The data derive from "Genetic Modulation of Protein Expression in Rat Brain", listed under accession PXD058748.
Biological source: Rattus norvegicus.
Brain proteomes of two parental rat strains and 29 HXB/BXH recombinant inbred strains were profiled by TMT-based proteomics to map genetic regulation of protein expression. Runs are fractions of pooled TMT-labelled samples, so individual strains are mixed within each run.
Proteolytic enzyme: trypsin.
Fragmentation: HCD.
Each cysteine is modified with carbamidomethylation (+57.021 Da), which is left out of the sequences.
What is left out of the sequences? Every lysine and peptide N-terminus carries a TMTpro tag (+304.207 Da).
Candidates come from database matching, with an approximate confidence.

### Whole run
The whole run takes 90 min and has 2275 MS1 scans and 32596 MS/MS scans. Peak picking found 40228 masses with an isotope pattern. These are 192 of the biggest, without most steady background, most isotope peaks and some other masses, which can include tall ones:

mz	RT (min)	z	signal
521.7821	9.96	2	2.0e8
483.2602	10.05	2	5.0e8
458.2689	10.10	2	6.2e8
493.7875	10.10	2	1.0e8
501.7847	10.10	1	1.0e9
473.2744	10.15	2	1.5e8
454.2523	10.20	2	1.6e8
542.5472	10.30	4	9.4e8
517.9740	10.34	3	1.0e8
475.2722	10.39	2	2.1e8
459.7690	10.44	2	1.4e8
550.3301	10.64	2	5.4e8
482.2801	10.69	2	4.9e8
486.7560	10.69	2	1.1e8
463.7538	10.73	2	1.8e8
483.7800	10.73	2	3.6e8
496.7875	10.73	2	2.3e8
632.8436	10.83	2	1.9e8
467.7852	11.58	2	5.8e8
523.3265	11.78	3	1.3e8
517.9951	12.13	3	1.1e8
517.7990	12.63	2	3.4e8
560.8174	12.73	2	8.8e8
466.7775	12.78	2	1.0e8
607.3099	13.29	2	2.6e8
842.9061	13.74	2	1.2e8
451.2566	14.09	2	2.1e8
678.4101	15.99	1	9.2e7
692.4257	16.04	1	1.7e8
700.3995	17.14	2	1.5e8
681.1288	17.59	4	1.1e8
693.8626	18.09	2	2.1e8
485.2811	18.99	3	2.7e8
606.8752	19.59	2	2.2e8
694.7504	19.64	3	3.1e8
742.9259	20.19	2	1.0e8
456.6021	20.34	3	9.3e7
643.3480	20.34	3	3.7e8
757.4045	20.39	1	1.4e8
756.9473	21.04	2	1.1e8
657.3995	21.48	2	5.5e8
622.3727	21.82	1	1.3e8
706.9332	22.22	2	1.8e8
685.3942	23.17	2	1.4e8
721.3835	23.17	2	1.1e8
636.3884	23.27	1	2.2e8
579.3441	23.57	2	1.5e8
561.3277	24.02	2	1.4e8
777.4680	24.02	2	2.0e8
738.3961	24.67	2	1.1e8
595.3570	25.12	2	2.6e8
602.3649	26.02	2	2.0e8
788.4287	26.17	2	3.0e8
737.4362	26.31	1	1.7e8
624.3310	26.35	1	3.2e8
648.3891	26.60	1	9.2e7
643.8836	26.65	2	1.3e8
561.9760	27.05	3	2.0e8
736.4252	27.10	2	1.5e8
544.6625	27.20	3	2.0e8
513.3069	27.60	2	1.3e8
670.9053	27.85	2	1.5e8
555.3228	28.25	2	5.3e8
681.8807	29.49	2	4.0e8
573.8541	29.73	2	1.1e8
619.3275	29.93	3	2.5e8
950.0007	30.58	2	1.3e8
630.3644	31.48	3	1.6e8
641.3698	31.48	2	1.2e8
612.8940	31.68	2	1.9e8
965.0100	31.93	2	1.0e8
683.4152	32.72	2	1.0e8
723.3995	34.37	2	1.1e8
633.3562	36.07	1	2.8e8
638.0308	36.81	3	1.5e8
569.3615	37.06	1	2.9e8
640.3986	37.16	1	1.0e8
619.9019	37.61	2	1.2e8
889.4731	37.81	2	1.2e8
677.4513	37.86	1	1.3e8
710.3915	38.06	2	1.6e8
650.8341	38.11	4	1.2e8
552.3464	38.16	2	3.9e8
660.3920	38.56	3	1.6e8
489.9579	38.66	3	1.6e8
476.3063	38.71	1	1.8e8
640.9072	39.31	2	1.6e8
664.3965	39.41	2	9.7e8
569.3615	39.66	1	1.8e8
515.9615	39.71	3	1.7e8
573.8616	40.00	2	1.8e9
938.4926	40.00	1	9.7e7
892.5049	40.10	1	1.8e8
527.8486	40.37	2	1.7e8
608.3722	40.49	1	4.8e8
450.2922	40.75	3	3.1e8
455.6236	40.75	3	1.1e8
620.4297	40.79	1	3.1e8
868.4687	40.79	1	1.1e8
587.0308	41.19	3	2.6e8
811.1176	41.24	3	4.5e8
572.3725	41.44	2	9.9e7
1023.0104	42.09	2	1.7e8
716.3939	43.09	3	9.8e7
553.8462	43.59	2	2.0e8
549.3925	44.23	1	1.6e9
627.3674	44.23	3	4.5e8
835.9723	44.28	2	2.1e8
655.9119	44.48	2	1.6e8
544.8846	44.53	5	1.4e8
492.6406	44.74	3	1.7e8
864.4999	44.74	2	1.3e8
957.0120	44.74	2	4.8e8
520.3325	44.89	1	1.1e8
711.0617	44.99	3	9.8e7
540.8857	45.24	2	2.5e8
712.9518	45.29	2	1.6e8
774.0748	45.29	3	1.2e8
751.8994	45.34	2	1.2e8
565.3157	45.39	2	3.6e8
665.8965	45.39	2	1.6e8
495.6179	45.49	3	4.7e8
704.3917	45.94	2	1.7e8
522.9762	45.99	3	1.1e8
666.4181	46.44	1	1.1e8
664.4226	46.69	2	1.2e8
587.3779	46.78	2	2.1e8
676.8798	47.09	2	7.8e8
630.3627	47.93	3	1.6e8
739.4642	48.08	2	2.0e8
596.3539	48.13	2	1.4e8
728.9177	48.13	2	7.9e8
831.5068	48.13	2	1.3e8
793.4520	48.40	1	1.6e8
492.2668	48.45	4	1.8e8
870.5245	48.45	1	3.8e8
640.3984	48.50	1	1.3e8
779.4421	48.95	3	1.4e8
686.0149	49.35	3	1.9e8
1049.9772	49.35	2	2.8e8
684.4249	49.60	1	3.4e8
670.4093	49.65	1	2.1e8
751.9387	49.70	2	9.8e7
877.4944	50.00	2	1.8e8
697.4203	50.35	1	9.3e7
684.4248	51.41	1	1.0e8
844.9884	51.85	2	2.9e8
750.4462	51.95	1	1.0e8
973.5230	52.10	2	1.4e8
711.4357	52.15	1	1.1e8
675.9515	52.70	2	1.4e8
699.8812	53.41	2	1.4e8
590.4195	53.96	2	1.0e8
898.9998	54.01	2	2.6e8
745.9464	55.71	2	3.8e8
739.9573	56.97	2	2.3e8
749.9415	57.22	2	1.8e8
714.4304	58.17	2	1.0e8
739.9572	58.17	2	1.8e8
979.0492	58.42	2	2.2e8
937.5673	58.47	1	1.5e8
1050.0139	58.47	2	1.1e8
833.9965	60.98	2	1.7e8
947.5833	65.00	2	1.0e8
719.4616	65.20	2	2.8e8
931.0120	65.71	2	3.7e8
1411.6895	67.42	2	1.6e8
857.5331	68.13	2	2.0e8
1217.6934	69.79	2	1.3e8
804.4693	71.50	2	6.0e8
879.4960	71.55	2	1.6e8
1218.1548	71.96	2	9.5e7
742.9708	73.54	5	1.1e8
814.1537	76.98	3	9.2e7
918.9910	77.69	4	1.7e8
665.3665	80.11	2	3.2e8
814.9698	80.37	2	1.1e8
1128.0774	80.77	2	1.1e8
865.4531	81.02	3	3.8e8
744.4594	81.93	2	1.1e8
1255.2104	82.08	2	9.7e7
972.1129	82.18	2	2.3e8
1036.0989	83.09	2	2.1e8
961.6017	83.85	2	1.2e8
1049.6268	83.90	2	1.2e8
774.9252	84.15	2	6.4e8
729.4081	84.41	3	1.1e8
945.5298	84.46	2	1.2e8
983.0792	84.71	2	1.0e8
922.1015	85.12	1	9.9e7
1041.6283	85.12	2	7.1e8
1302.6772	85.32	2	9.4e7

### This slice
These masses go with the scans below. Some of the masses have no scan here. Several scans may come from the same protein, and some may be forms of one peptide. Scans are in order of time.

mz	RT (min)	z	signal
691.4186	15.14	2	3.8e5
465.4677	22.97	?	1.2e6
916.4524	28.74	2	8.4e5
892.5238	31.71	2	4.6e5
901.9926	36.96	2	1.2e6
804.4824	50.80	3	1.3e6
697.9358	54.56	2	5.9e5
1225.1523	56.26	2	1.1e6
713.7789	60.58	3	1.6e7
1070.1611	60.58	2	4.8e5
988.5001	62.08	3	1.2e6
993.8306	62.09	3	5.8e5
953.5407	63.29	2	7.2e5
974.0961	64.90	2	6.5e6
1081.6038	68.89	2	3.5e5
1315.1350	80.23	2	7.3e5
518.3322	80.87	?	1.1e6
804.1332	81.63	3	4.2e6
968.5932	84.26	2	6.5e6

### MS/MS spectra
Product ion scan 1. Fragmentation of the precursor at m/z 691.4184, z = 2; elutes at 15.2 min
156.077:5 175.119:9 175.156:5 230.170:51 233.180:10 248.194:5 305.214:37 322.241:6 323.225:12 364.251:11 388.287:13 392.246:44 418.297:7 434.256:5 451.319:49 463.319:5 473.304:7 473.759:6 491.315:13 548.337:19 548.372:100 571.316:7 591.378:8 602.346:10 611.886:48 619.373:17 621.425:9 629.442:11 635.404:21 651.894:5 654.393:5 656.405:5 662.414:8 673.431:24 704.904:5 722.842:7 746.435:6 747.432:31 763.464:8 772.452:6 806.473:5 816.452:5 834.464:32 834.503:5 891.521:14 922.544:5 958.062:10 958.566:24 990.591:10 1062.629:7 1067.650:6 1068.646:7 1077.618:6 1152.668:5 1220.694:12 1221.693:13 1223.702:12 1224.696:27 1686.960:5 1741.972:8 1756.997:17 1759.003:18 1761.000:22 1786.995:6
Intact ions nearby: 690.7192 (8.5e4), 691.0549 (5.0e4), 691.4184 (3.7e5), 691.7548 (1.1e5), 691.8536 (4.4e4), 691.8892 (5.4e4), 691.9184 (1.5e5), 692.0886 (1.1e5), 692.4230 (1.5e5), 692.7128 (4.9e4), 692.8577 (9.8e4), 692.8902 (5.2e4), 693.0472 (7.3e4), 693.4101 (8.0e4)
Marked peaks: 451.319 -> y1 | 548.372 -> y2 | 635.404 -> y3 | 763.464 -> y4 | 834.503 -> y5 | 891.521 -> y6 | 990.591 -> y7 | 392.246 -> b1 | 491.315 -> b2 | 548.337 -> b3 | 619.373 -> b4 | 747.432 -> b5 | 834.464 -> b6 | 746.435 -> y4-NH3 | 473.304 -> b2-H2O | 816.452 -> b6-H2O | 364.251 -> a1 | 463.319 -> a2 | 591.378 -> a4 | 806.473 -> a6 | 305.214 -> tag ion
Suggested sequence: SVGAQSPK, very high, 99%

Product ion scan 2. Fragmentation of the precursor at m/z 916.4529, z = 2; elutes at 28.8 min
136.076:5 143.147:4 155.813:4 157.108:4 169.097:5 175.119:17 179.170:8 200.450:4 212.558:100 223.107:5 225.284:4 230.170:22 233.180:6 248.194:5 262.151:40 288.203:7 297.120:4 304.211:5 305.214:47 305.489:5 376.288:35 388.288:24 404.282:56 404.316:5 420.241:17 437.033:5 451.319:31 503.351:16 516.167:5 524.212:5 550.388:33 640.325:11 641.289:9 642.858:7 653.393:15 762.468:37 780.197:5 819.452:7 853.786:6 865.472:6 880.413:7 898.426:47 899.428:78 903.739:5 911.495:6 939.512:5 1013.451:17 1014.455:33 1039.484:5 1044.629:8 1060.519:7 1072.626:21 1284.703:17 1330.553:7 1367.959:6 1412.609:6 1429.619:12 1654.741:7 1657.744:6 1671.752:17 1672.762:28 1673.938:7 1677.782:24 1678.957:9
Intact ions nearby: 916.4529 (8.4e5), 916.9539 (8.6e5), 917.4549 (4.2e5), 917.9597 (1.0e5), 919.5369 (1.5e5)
Marked peaks: 175.119 -> y1 | 262.151 -> y2 | 641.289 -> y5 | 898.426 -> y8 | 1013.451 -> y9 | 404.282 -> b1 | 503.351 -> b2 | 819.452 -> b5 | 157.108 -> y1-H2O | 880.413 -> y8-H2O | 1060.519 -> b8-H2O | 376.288 -> a1 | 136.076 -> imm Y | 305.214 -> tag ion
Suggested sequence: VVSNDDGSISYESR, high, 95%

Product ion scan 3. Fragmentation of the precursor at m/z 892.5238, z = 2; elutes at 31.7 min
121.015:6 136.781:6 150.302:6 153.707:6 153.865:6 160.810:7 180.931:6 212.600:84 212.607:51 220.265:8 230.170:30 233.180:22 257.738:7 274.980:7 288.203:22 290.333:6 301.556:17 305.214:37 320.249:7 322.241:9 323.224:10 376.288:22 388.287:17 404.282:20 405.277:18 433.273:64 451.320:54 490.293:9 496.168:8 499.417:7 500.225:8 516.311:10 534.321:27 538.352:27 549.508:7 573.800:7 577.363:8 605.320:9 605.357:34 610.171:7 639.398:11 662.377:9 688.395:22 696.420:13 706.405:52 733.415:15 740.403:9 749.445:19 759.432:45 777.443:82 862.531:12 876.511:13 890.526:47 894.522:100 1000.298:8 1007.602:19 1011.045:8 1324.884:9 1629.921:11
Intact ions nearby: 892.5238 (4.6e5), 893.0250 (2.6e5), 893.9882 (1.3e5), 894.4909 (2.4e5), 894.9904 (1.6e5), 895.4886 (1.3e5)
Marked peaks: 451.320 -> y1 | 538.352 -> y2 | 639.398 -> y3 | 696.420 -> y4 | 894.522 -> y6 | 1007.602 -> y7 | 433.273 -> b1 | 534.321 -> b2 | 605.357 -> b3 | 706.405 -> b4 | 777.443 -> b5 | 890.526 -> b6 | 876.511 -> y6-H2O | 516.311 -> b2-H2O | 688.395 -> b4-H2O | 759.432 -> b5-H2O | 405.277 -> a1 | 577.363 -> a3 | 749.445 -> a5 | 862.531 -> a6 | 305.214 -> tag ion
Suggested sequence: QTATALPTGTSK, very high, 99%

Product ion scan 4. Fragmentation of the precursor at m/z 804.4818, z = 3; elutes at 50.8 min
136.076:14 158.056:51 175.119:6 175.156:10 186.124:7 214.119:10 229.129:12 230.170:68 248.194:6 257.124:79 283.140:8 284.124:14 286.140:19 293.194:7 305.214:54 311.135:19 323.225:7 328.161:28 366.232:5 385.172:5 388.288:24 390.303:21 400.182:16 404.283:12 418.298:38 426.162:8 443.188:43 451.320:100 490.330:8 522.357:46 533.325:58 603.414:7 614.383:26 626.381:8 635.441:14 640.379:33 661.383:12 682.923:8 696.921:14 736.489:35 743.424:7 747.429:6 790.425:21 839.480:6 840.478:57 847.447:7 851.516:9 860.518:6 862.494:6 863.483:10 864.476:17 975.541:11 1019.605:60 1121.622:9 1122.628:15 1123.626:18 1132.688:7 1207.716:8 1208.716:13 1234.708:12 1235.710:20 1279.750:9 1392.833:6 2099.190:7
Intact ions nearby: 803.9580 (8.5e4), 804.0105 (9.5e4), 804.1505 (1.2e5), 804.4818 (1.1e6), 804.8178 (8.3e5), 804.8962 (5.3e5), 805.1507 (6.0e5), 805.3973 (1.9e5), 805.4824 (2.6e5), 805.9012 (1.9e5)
Marked peaks: 451.320 -> y1 | 522.357 -> y2 | 635.441 -> y3 | 736.489 -> y4 | 851.516 -> y5 | 1019.605 -> y7 | 1132.688 -> y8 | 418.298 -> b1 | 533.325 -> b2 | 661.383 -> b3 | 790.425 -> b4 | 847.447 -> b5 | 1279.750 -> b6 | 640.379 -> b6^2 | 1392.833 -> b7 | 696.921 -> b7^2 | 390.303 -> a1 | 284.124 -> int PAD | 385.172 -> int PADT | 603.414 -> int GKI | 747.429 -> int QEGK | 305.214 -> tag ion
Suggested sequence: IDQEGKIPADTLAK, very high, 99%

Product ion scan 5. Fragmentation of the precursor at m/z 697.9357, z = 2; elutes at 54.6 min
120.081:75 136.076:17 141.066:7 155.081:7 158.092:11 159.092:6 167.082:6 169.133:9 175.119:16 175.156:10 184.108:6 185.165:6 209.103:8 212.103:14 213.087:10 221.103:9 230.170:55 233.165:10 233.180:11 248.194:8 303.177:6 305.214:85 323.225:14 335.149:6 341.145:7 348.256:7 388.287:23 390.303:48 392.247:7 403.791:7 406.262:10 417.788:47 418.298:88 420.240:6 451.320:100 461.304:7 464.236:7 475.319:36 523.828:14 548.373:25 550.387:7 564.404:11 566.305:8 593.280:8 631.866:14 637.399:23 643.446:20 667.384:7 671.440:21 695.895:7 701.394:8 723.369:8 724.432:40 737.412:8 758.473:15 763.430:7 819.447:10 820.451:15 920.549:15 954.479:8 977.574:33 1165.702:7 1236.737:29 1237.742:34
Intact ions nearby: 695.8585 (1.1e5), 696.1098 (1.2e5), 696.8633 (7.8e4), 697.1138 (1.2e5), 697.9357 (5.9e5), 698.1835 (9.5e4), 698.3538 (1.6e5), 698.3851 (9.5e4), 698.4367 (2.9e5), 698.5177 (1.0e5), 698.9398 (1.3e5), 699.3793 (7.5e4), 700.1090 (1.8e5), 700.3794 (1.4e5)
Marked peaks: 451.320 -> y1 | 637.399 -> y2 | 724.432 -> y3 | 920.549 -> y5 | 977.574 -> y6 | 418.298 -> b1 | 475.319 -> b2 | 671.440 -> b4 | 758.473 -> b5 | 390.303 -> a1 | 643.446 -> a4 | 159.092 -> imm W | 305.214 -> tag ion
Suggested sequence: LGPVSWK, high, 90%

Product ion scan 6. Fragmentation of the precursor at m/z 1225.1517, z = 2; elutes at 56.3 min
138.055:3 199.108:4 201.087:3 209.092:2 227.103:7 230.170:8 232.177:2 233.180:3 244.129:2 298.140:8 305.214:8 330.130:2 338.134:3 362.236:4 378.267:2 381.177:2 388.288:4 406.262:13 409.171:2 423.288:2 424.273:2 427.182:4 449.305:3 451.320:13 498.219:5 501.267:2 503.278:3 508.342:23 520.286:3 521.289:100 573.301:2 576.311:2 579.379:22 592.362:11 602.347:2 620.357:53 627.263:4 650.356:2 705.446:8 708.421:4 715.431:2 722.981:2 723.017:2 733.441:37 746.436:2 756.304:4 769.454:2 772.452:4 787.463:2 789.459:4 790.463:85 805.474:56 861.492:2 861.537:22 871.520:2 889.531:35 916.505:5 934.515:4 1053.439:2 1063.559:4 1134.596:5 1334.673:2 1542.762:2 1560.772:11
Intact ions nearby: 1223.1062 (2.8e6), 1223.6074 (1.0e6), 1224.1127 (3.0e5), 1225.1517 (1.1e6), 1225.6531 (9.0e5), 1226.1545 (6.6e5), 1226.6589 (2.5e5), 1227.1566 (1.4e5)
Marked peaks: 451.320 -> y1 | 508.342 -> y2 | 579.379 -> y3 | 708.421 -> y4 | 805.474 -> y5 | 934.515 -> y6 | 1063.559 -> y7 | 1134.596 -> y8 | 1334.673 -> y10 | 1560.772 -> y12 | 406.262 -> b1 | 521.289 -> b2 | 620.357 -> b3 | 733.441 -> b4 | 790.463 -> b5 | 889.531 -> b6 | 787.463 -> y5-H2O | 916.505 -> y6-H2O | 1542.762 -> y12-H2O | 503.278 -> b2-H2O | 602.347 -> b3-H2O | 715.431 -> b4-H2O | 772.452 -> b5-H2O | 871.520 -> b6-H2O | 378.267 -> a1 | 592.362 -> a3 | 705.446 -> a4 | 861.537 -> a6 | 199.108 -> int PE-CO | 201.087 -> int EA | 209.092 -> int PE-H2O | 227.103 -> int PE | 298.140 -> int PEA | 330.130 -> int EAE | 427.182 -> int PEAE | 498.219 -> int PEAEA | 627.263 -> int PEAEAE | 305.214 -> tag ion
Suggested sequence: TDVLGVPEAEAEEPEAGK, very high, 99%

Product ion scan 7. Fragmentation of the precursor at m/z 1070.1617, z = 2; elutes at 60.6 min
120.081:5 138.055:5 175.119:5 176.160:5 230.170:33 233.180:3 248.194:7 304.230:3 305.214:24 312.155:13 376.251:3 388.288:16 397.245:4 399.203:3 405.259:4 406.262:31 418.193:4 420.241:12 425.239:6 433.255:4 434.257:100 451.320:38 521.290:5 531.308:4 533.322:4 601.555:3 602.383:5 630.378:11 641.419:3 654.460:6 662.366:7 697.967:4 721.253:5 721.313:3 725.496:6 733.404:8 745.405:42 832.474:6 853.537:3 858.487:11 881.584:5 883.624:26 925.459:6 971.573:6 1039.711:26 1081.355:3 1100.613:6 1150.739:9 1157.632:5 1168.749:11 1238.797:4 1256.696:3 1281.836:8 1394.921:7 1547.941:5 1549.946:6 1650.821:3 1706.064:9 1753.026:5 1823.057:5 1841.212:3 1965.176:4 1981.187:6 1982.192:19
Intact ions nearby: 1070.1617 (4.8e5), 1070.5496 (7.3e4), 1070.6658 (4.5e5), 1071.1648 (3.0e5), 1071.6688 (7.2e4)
Marked peaks: 451.320 -> y1 | 883.624 -> y2 | 1039.711 -> y4 | 1168.749 -> y5 | 1281.836 -> y6 | 641.419 -> y6^2 | 1394.921 -> y7 | 697.967 -> y7^2 | 1706.064 -> y10 | 853.537 -> y10^2 | 434.257 -> b1 | 531.308 -> b2 | 630.378 -> b3 | 745.405 -> b4 | 858.487 -> b5 | 971.573 -> b6 | 1100.613 -> b7 | 1157.632 -> b8 | 1256.696 -> b9 | 1150.739 -> y5-H2O | 406.262 -> a1 | 602.383 -> a3 | 312.155 -> int PVD | 425.239 -> int PVDI | 305.214 -> tag ion
Suggested sequence: EPVDIIEGVKK, very high, 99%

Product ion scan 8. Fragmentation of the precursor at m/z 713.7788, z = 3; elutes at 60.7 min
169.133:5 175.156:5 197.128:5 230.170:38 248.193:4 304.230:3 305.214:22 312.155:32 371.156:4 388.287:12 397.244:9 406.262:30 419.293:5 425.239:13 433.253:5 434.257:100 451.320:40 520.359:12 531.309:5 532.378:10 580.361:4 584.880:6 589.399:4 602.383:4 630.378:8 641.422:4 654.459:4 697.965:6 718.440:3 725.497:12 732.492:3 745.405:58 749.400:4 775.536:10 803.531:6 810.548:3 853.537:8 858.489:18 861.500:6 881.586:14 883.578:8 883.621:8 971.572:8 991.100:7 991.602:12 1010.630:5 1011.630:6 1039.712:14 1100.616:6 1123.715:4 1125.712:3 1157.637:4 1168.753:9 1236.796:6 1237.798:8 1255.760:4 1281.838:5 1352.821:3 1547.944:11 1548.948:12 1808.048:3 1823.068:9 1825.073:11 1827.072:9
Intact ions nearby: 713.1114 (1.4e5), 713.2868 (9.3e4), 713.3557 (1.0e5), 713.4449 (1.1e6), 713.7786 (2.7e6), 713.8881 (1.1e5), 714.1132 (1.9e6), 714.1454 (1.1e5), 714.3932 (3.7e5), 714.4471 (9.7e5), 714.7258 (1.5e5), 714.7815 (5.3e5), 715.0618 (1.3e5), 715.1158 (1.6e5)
Same neutral mass as scan 7, at another charge and at about the same time. The peaks in common include that scan's y1, y2, y4, y5, y6, y6^2, y7^2 and y10^2.
Marked peaks: 451.320 -> y1 | 883.621 -> y2 | 1039.712 -> y4 | 520.359 -> y4^2 | 1168.753 -> y5 | 584.880 -> y5^2 | 1281.838 -> y6 | 641.422 -> y6^2 | 697.965 -> y7^2 | 853.537 -> y10^2 | 434.257 -> b1 | 531.309 -> b2 | 630.378 -> b3 | 745.405 -> b4 | 858.489 -> b5 | 971.572 -> b6 | 1100.616 -> b7 | 1157.637 -> b8 | 406.262 -> a1 | 602.383 -> a3 | 169.133 -> int PV-CO | 197.128 -> int PV | 312.155 -> int PVD | 425.239 -> int PVDI | 532.378 -> int VK | 589.399 -> int GVK | 718.440 -> int EGVK | 305.214 -> tag ion
Suggested sequence: EPVDIIEGVKK, very high, 99%

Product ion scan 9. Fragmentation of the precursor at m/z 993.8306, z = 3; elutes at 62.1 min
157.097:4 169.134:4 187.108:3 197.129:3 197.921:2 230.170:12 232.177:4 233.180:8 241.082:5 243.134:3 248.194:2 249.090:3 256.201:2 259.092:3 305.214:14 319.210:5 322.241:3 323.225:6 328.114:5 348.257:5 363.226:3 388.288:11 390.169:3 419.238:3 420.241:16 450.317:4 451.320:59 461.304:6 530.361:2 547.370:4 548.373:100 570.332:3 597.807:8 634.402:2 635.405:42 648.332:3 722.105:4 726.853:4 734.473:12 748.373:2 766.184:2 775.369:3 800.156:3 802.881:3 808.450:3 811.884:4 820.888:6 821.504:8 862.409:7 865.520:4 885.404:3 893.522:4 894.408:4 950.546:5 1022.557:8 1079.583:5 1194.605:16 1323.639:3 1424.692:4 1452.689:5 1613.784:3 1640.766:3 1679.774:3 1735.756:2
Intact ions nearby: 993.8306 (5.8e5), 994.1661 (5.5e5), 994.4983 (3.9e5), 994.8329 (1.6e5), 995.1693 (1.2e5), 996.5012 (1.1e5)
Marked peaks: 451.320 -> y1 | 548.373 -> y2 | 635.405 -> y3 | 734.473 -> y4 | 821.504 -> y5 | 950.546 -> y6 | 420.241 -> b1 | 893.522 -> b5 | 1022.557 -> b6 | 1079.583 -> b7 | 1194.605 -> b8 | 597.807 -> b8^2 | 1323.639 -> b9 | 1452.689 -> b10 | 726.853 -> b10^2 | 1640.766 -> b12 | 820.888 -> b12^2 | 894.408 -> b13^2 | 530.361 -> y2-H2O | 811.884 -> b12-H2O^2 | 885.404 -> b13-H2O^2 | 865.520 -> a5 | 1424.692 -> a10 | 187.108 -> int SV | 241.082 -> int EE-H2O | 243.134 -> int LE | 249.090 -> int TM[+15.9949] | 259.092 -> int EE | 390.169 -> int M[+15.9949]LE | 305.214 -> tag ion
Suggested sequence: DRFGLEGDEESTM[+15.9949]LEESVSPK, very high, 99%

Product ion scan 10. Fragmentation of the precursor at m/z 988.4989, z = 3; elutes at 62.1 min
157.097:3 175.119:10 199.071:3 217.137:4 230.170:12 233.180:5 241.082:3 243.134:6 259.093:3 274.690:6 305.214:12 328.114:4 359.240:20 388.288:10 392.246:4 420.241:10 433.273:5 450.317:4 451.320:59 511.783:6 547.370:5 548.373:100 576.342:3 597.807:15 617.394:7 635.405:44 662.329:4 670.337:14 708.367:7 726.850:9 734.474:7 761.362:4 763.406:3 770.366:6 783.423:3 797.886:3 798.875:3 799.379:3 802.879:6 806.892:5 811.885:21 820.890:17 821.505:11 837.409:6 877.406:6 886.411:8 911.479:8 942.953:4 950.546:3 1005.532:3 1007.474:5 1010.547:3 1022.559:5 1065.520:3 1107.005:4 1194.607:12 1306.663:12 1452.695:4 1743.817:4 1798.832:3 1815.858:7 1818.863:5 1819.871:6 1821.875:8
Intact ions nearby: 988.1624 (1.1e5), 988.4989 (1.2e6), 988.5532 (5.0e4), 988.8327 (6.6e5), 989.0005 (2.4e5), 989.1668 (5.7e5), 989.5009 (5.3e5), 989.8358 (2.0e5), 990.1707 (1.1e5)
Against scan 9, this peptide measures about 16.00 Da lighter. Recurring here: that scan's b10^2, b12^2, y1, y2, y3, y4, y5 and y6. Moved by the same mass, divided by the ion's charge: that scan's b13^2 to 886.411.
Marked peaks: 451.320 -> y1 | 548.373 -> y2 | 274.690 -> y2^2 | 635.405 -> y3 | 734.474 -> y4 | 821.505 -> y5 | 950.546 -> y6 | 420.241 -> b1 | 576.342 -> b2 | 1022.559 -> b6 | 511.783 -> b6^2 | 1194.607 -> b8 | 597.807 -> b8^2 | 662.329 -> b9^2 | 1452.695 -> b10 | 726.850 -> b10^2 | 770.366 -> b11^2 | 820.890 -> b12^2 | 886.411 -> b13^2 | 942.953 -> b14^2 | 1007.474 -> b15^2 | 617.394 -> y3-H2O | 763.406 -> b4-NH3 | 1005.532 -> b6-NH3 | 761.362 -> b11-H2O^2 | 811.885 -> b12-H2O^2 | 877.406 -> b13-H2O^2 | 1107.005 -> b17-NH3^2 | 392.246 -> a1 | 241.082 -> int EE-H2O | 243.134 -> int LE | 259.093 -> int EE | 305.214 -> tag ion
Suggested sequence: DRFGLEGDEESTMLEESVSPK, very high, 99%

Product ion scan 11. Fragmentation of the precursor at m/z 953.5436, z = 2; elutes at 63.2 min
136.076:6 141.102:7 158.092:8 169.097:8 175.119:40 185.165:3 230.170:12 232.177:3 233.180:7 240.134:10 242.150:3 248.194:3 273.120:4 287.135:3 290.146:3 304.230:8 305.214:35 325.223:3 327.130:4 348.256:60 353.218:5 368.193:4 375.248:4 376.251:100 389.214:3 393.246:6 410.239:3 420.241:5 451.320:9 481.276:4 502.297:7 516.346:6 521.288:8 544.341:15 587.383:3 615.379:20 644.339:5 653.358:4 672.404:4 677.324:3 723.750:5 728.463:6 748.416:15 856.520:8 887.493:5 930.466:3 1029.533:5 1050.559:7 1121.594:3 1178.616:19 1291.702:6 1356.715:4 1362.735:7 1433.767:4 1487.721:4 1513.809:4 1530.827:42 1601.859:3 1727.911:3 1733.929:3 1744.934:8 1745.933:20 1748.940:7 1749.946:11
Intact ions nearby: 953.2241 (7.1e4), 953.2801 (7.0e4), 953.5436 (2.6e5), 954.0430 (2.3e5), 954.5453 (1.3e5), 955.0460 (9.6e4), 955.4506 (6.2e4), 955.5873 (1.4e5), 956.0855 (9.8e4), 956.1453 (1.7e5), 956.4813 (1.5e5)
Marked peaks: 175.119 -> y1 | 290.146 -> y2 | 389.214 -> y3 | 502.297 -> y4 | 672.404 -> y6 | 887.493 -> y8 | 1050.559 -> y9 | 1121.594 -> y10 | 1178.616 -> y11 | 1291.702 -> y12 | 1362.735 -> y13 | 1433.767 -> y14 | 1530.827 -> y15 | 376.251 -> b1 | 544.341 -> b3 | 615.379 -> b4 | 728.463 -> b5 | 856.520 -> b7 | 158.092 -> y1-NH3 | 273.120 -> y2-NH3 | 1513.809 -> y15-NH3 | 348.256 -> a1 | 516.346 -> a3 | 587.383 -> a4 | 141.102 -> int PA-CO | 169.097 -> int PA | 240.134 -> int PAA | 242.150 -> int AIG | 287.135 -> int SQA | 353.218 -> int PAAI | 410.239 -> int PAAIG | 481.276 -> int PAAIGA | 136.076 -> imm Y | 305.214 -> tag ion
Suggested sequence: APAAIGAYSQAVLVDR, very high, 99%

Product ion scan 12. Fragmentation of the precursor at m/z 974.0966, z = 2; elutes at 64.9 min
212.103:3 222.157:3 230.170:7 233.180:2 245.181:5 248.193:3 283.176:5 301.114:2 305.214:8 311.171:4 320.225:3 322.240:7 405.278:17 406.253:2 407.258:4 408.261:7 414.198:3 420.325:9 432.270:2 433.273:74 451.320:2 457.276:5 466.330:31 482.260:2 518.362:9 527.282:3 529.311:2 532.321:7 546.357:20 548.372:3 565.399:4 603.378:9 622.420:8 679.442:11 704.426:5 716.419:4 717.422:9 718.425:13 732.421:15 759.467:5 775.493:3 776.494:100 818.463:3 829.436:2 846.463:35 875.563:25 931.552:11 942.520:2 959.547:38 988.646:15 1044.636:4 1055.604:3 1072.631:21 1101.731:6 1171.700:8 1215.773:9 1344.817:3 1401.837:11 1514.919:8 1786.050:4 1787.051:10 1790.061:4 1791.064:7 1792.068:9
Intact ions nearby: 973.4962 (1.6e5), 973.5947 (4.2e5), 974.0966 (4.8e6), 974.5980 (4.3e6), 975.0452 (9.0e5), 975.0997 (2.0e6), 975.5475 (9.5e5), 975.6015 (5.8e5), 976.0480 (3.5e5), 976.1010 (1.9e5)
Marked peaks: 451.320 -> y1 | 775.493 -> y5 | 433.273 -> b1 | 546.357 -> b2 | 603.378 -> b3 | 732.421 -> b4 | 846.463 -> b5 | 959.547 -> b6 | 1072.631 -> b7 | 1171.700 -> b8 | 829.436 -> b5-NH3 | 942.520 -> b6-NH3 | 1055.604 -> b7-NH3 | 405.278 -> a1 | 518.362 -> a2 | 704.426 -> a4 | 818.463 -> a5 | 931.552 -> a6 | 1044.636 -> a7 | 212.103 -> int PGG | 301.114 -> int GEN | 311.171 -> int VPGG | 414.198 -> int IGEN | 305.214 -> tag ion | 776.494 -> y5 13C
Suggested sequence: QIGENLIVPGGIK isolated at M+1, low, 45%; or GRDVNLLVPLDK, very low, 30%
More than one sequence is compatible with the scan.

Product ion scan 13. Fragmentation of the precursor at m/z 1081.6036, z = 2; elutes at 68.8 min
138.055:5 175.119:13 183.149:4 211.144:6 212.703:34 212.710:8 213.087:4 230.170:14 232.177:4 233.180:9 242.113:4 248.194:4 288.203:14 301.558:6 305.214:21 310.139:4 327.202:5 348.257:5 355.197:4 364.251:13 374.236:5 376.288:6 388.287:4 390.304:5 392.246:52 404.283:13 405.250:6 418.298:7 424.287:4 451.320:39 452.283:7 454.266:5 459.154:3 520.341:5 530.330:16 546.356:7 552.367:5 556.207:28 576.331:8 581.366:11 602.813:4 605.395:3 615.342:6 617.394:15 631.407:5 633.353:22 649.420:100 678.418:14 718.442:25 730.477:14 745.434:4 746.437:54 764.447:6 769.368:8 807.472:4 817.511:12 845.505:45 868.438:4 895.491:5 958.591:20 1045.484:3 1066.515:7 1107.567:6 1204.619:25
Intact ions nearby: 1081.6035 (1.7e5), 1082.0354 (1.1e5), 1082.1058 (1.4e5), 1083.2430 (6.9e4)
Marked peaks: 451.320 -> y1 | 552.367 -> y2 | 649.420 -> y3 | 764.447 -> y4 | 895.491 -> y5 | 1107.567 -> y7 | 1204.619 -> y8 | 602.813 -> y8^2 | 392.246 -> b1 | 576.331 -> b3 | 633.353 -> b4 | 746.437 -> b5 | 845.505 -> b6 | 958.591 -> b7 | 631.407 -> y3-H2O | 615.342 -> b4-H2O | 364.251 -> a1 | 718.442 -> a5 | 817.511 -> a6 | 183.149 -> int LP-CO | 211.144 -> int LP | 213.087 -> int PD | 242.113 -> int PSG | 310.139 -> int PPD | 355.197 -> int PSGL | 454.266 -> int PSGLV | 459.154 -> int PDMD | 556.207 -> int PPDMD | 305.214 -> tag ion
Suggested sequence: SPSGLVLPPDMDPTK, very high, 99%

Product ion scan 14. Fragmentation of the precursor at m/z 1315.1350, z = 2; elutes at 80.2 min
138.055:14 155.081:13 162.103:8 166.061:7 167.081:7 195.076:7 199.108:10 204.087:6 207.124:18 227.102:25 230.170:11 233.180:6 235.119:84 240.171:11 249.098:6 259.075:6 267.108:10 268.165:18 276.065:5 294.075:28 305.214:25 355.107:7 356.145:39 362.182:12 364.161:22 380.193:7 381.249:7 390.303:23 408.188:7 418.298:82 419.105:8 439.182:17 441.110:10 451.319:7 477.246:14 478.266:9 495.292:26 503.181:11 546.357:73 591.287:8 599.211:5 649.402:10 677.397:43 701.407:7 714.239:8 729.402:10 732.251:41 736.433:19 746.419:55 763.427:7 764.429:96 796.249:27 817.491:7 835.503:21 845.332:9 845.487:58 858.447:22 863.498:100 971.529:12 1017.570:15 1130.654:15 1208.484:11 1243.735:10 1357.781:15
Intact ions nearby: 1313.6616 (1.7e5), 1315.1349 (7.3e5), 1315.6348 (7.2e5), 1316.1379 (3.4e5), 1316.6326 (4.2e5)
Marked peaks: 294.075 -> y2 | 441.110 -> y3 | 796.249 -> y6 | 418.298 -> b1 | 546.357 -> b2 | 677.397 -> b3 | 764.429 -> b4 | 863.498 -> b5 | 1017.570 -> b7 | 1130.654 -> b8 | 1243.735 -> b9 | 1357.781 -> b10 | 276.065 -> y2-H2O | 732.251 -> y6-CH4SO | 845.332 -> y7-CH4SO | 1208.484 -> y10-CH4SO | 746.419 -> b4-H2O | 845.487 -> b5-H2O | 390.303 -> a1 | 649.402 -> a3 | 736.433 -> a4 | 835.503 -> a5 | 155.081 -> int PG | 199.108 -> int PE-CO | 207.124 -> int PH-CO | 227.102 -> int PE | 235.119 -> int PH | 249.098 -> int HE-H2O | 267.108 -> int HE | 268.165 -> int PGI | 356.145 -> int PEE | 362.182 -> int HEI-H2O | 364.161 -> int PHE | 380.193 -> int HEI | 381.249 -> int PGIL | 477.246 -> int PHEI | 495.292 -> int PGILN | 503.181 -> int PEEM[+15.9949] | 305.214 -> tag ion
Suggested sequence: LQMSVPGILNPHEIPEEM[+15.9949]CD, very high, 99%

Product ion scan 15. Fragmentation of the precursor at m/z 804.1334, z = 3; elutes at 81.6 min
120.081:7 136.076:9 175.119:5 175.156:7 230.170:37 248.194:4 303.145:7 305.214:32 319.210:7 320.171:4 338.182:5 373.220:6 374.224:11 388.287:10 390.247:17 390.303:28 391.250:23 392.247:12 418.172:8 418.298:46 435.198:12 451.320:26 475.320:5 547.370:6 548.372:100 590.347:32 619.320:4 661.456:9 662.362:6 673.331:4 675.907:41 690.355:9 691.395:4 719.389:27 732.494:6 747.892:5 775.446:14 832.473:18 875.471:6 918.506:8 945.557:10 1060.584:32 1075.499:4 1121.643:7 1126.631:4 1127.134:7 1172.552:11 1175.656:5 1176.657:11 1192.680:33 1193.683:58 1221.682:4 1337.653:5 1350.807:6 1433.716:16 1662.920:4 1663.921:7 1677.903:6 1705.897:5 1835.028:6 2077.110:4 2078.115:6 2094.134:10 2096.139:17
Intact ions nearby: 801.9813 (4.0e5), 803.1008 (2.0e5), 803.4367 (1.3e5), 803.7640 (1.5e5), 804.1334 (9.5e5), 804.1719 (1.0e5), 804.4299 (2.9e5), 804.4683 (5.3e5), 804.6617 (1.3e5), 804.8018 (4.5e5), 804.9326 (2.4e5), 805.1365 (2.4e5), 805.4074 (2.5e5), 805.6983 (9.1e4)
Marked peaks: 451.320 -> y1 | 548.372 -> y2 | 661.456 -> y3 | 732.494 -> y4 | 1350.807 -> y9 | 675.907 -> y9^2 | 418.298 -> b1 | 475.320 -> b2 | 590.347 -> b3 | 719.389 -> b4 | 832.473 -> b5 | 945.557 -> b6 | 1060.584 -> b7 | 747.892 -> b10^2 | 875.471 -> b13^2 | 390.303 -> a1 | 691.395 -> a4 | 320.171 -> int YR | 435.198 -> int DYR | 136.076 -> imm Y | 305.214 -> tag ion
Suggested sequence: LGDEILDYRDLAALPK, very high, 99%

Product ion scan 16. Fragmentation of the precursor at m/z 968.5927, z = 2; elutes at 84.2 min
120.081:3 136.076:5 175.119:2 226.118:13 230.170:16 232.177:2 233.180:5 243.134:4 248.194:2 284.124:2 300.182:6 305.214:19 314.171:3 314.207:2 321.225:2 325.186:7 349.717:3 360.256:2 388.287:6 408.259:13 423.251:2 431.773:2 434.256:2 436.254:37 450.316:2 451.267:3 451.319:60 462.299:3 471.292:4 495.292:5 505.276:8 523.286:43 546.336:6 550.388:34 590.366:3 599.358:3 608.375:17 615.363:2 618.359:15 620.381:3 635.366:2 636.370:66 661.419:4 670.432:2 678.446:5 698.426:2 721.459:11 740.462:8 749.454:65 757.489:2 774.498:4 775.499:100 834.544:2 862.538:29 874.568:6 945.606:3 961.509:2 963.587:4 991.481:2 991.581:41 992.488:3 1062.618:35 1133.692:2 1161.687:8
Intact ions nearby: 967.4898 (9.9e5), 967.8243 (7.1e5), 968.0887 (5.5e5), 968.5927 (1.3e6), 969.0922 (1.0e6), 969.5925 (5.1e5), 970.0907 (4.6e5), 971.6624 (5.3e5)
Marked peaks: 451.319 -> y1 | 550.388 -> y2 | 678.446 -> y3 | 775.499 -> y4 | 874.568 -> y5 | 945.606 -> y6 | 436.254 -> b1 | 523.286 -> b2 | 636.370 -> b3 | 749.454 -> b4 | 862.538 -> b5 | 991.581 -> b6 | 1062.618 -> b7 | 1161.687 -> b8 | 661.419 -> y3-NH3 | 757.489 -> y4-H2O | 505.276 -> b2-H2O | 618.359 -> b3-H2O | 408.259 -> a1 | 495.292 -> a2 | 608.375 -> a3 | 721.459 -> a4 | 834.544 -> a5 | 963.587 -> a6 | 1133.692 -> a8 | 226.118 -> int PQ | 243.134 -> int LE | 314.171 -> int LEA | 314.207 -> int SLI | 325.186 -> int VPQ | 305.214 -> tag ion
Suggested sequence: MSLILEAVPQVK, very high, 99%

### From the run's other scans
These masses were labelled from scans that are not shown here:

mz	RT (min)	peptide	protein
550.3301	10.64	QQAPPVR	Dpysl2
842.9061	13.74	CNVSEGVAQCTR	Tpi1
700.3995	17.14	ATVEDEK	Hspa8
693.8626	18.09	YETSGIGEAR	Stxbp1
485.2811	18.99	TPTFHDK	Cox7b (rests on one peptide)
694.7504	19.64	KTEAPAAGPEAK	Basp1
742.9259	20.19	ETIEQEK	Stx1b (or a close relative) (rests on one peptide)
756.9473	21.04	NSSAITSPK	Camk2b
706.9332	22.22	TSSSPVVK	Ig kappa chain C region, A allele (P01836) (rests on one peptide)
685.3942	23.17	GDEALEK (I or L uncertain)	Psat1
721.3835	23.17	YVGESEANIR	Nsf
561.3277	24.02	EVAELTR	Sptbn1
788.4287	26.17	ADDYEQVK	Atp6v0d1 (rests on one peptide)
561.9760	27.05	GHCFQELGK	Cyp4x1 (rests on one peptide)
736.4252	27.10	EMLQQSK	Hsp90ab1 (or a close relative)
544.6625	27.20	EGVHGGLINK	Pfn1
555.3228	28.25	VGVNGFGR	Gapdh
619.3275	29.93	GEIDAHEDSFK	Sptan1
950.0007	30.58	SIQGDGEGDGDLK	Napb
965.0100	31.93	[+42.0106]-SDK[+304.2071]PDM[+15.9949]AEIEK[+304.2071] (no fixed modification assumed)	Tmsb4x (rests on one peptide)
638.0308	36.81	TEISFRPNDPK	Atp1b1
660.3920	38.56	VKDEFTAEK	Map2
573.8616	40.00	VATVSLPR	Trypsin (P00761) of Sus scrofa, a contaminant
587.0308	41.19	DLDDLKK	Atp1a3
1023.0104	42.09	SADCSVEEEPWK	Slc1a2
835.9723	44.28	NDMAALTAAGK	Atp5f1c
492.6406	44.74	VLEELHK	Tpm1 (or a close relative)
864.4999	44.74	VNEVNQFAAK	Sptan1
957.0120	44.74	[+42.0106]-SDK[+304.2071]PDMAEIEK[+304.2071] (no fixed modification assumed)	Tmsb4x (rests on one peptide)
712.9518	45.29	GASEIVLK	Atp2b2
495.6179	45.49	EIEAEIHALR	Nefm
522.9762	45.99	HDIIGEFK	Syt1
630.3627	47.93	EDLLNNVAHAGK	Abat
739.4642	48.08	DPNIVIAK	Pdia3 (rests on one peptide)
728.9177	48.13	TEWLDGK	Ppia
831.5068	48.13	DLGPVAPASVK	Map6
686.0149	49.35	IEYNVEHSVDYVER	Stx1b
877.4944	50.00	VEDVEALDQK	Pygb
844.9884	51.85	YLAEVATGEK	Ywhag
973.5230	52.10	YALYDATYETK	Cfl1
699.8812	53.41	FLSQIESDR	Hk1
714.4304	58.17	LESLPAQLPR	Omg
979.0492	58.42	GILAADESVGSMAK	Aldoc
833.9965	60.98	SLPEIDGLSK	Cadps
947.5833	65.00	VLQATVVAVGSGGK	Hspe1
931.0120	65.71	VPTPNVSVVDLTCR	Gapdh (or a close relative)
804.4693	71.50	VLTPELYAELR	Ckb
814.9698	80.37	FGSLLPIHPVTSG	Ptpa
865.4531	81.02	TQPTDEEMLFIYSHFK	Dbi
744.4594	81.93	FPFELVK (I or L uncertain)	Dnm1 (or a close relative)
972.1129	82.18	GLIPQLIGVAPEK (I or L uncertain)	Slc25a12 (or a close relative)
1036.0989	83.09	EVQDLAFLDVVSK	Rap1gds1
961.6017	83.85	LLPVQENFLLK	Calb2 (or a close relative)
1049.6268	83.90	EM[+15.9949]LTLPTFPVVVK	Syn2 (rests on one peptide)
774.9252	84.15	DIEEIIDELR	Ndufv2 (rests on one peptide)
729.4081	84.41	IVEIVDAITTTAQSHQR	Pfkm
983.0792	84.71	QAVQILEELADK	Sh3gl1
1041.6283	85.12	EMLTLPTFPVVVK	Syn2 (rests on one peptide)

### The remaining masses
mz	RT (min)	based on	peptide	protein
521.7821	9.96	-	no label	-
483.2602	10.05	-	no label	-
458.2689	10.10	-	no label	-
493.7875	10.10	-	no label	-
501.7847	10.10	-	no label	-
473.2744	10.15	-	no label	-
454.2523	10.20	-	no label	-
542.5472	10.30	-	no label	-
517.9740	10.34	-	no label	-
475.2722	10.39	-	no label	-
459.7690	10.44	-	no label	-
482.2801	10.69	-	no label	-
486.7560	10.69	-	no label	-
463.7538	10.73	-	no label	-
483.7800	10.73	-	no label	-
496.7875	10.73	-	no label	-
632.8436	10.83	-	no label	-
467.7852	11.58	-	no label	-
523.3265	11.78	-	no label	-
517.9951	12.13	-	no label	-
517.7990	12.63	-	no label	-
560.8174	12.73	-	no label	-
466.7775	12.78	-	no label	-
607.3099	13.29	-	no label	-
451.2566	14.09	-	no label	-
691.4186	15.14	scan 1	SVGAQSPK	Nolc1
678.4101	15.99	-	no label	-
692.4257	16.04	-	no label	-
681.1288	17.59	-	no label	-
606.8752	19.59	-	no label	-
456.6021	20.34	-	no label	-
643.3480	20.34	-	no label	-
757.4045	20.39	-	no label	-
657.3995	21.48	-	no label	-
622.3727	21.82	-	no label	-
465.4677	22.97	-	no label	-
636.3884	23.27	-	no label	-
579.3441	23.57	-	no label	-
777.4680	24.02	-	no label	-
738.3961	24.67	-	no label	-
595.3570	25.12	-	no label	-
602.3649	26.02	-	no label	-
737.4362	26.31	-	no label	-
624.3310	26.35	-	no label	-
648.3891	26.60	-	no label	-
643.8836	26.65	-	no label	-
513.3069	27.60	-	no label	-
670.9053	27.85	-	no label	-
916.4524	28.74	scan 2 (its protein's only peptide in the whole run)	VVSNDDGSISYESR	Sbno1 (rests on one peptide)
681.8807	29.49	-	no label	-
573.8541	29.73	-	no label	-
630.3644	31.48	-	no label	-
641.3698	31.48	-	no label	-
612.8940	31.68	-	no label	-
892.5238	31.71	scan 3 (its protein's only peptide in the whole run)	QTATALPTGTSK	Siah1 (rests on one peptide)
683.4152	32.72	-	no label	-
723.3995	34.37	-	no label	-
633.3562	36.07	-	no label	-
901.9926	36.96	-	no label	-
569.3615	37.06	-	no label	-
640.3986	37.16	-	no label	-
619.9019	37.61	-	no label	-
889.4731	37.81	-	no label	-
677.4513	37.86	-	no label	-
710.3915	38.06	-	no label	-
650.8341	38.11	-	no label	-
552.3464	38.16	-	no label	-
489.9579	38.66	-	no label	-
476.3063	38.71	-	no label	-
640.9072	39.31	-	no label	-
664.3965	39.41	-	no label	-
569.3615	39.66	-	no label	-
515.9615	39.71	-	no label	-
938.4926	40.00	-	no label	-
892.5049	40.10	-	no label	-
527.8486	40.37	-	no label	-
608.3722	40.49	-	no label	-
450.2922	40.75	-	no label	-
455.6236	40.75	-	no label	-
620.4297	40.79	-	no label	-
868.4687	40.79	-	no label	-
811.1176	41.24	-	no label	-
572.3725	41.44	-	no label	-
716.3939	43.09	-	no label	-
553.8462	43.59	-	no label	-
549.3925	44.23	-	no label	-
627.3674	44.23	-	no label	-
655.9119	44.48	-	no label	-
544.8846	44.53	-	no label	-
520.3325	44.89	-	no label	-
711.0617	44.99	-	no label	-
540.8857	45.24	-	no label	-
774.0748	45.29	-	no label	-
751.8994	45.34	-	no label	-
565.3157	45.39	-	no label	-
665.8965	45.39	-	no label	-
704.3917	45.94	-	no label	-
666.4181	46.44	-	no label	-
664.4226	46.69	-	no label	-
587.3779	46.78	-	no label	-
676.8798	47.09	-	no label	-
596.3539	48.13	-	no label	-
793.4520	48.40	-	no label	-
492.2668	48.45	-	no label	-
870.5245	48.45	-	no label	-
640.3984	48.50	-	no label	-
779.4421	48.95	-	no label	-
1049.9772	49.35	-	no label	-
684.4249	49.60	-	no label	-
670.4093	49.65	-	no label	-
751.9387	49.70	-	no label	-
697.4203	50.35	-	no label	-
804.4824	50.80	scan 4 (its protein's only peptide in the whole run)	IDQEGKIPADTLAK	Acad9 (rests on one peptide)
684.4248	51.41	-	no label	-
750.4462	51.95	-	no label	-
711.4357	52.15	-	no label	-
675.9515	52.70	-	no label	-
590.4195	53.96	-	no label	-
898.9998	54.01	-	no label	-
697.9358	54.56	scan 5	LGPVSWK	Sco1
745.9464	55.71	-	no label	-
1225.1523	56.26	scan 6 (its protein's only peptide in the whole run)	TDVLGVPEAEAEEPEAGK	Ksr1 (rests on one peptide)
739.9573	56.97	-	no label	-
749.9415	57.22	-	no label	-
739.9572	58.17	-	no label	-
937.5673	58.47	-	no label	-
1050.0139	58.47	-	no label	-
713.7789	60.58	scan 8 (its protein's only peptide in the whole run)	EPVDIIEGVKK	Sucla2 (rests on one peptide)
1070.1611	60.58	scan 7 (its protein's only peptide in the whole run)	EPVDIIEGVKK	Sucla2 (rests on one peptide)
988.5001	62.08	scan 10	DRFGLEGDEESTMLEESVSPK	Tln2
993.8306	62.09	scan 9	DRFGLEGDEESTM[+15.9949]LEESVSPK	Tln2
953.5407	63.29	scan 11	APAAIGAYSQAVLVDR	Rida
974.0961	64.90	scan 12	QIGENLIVPGGIK isolated at M+1 (only a guess)	-
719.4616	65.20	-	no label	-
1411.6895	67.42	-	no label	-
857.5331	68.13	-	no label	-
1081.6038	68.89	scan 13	SPSGLVLPPDMDPTK	Sorbs1
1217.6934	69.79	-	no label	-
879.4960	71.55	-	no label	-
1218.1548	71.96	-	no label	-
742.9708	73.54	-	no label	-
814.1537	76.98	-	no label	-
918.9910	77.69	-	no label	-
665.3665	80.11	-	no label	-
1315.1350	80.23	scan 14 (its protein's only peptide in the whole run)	LQMSVPGILNPHEIPEEM[+15.9949]CD	Xpo1 (rests on one peptide)
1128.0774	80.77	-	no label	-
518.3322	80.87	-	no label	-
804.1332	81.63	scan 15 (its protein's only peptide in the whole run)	LGDEILDYRDLAALPK	Ablim2 (rests on one peptide)
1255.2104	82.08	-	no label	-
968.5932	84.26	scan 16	MSLILEAVPQVK	Gmpr
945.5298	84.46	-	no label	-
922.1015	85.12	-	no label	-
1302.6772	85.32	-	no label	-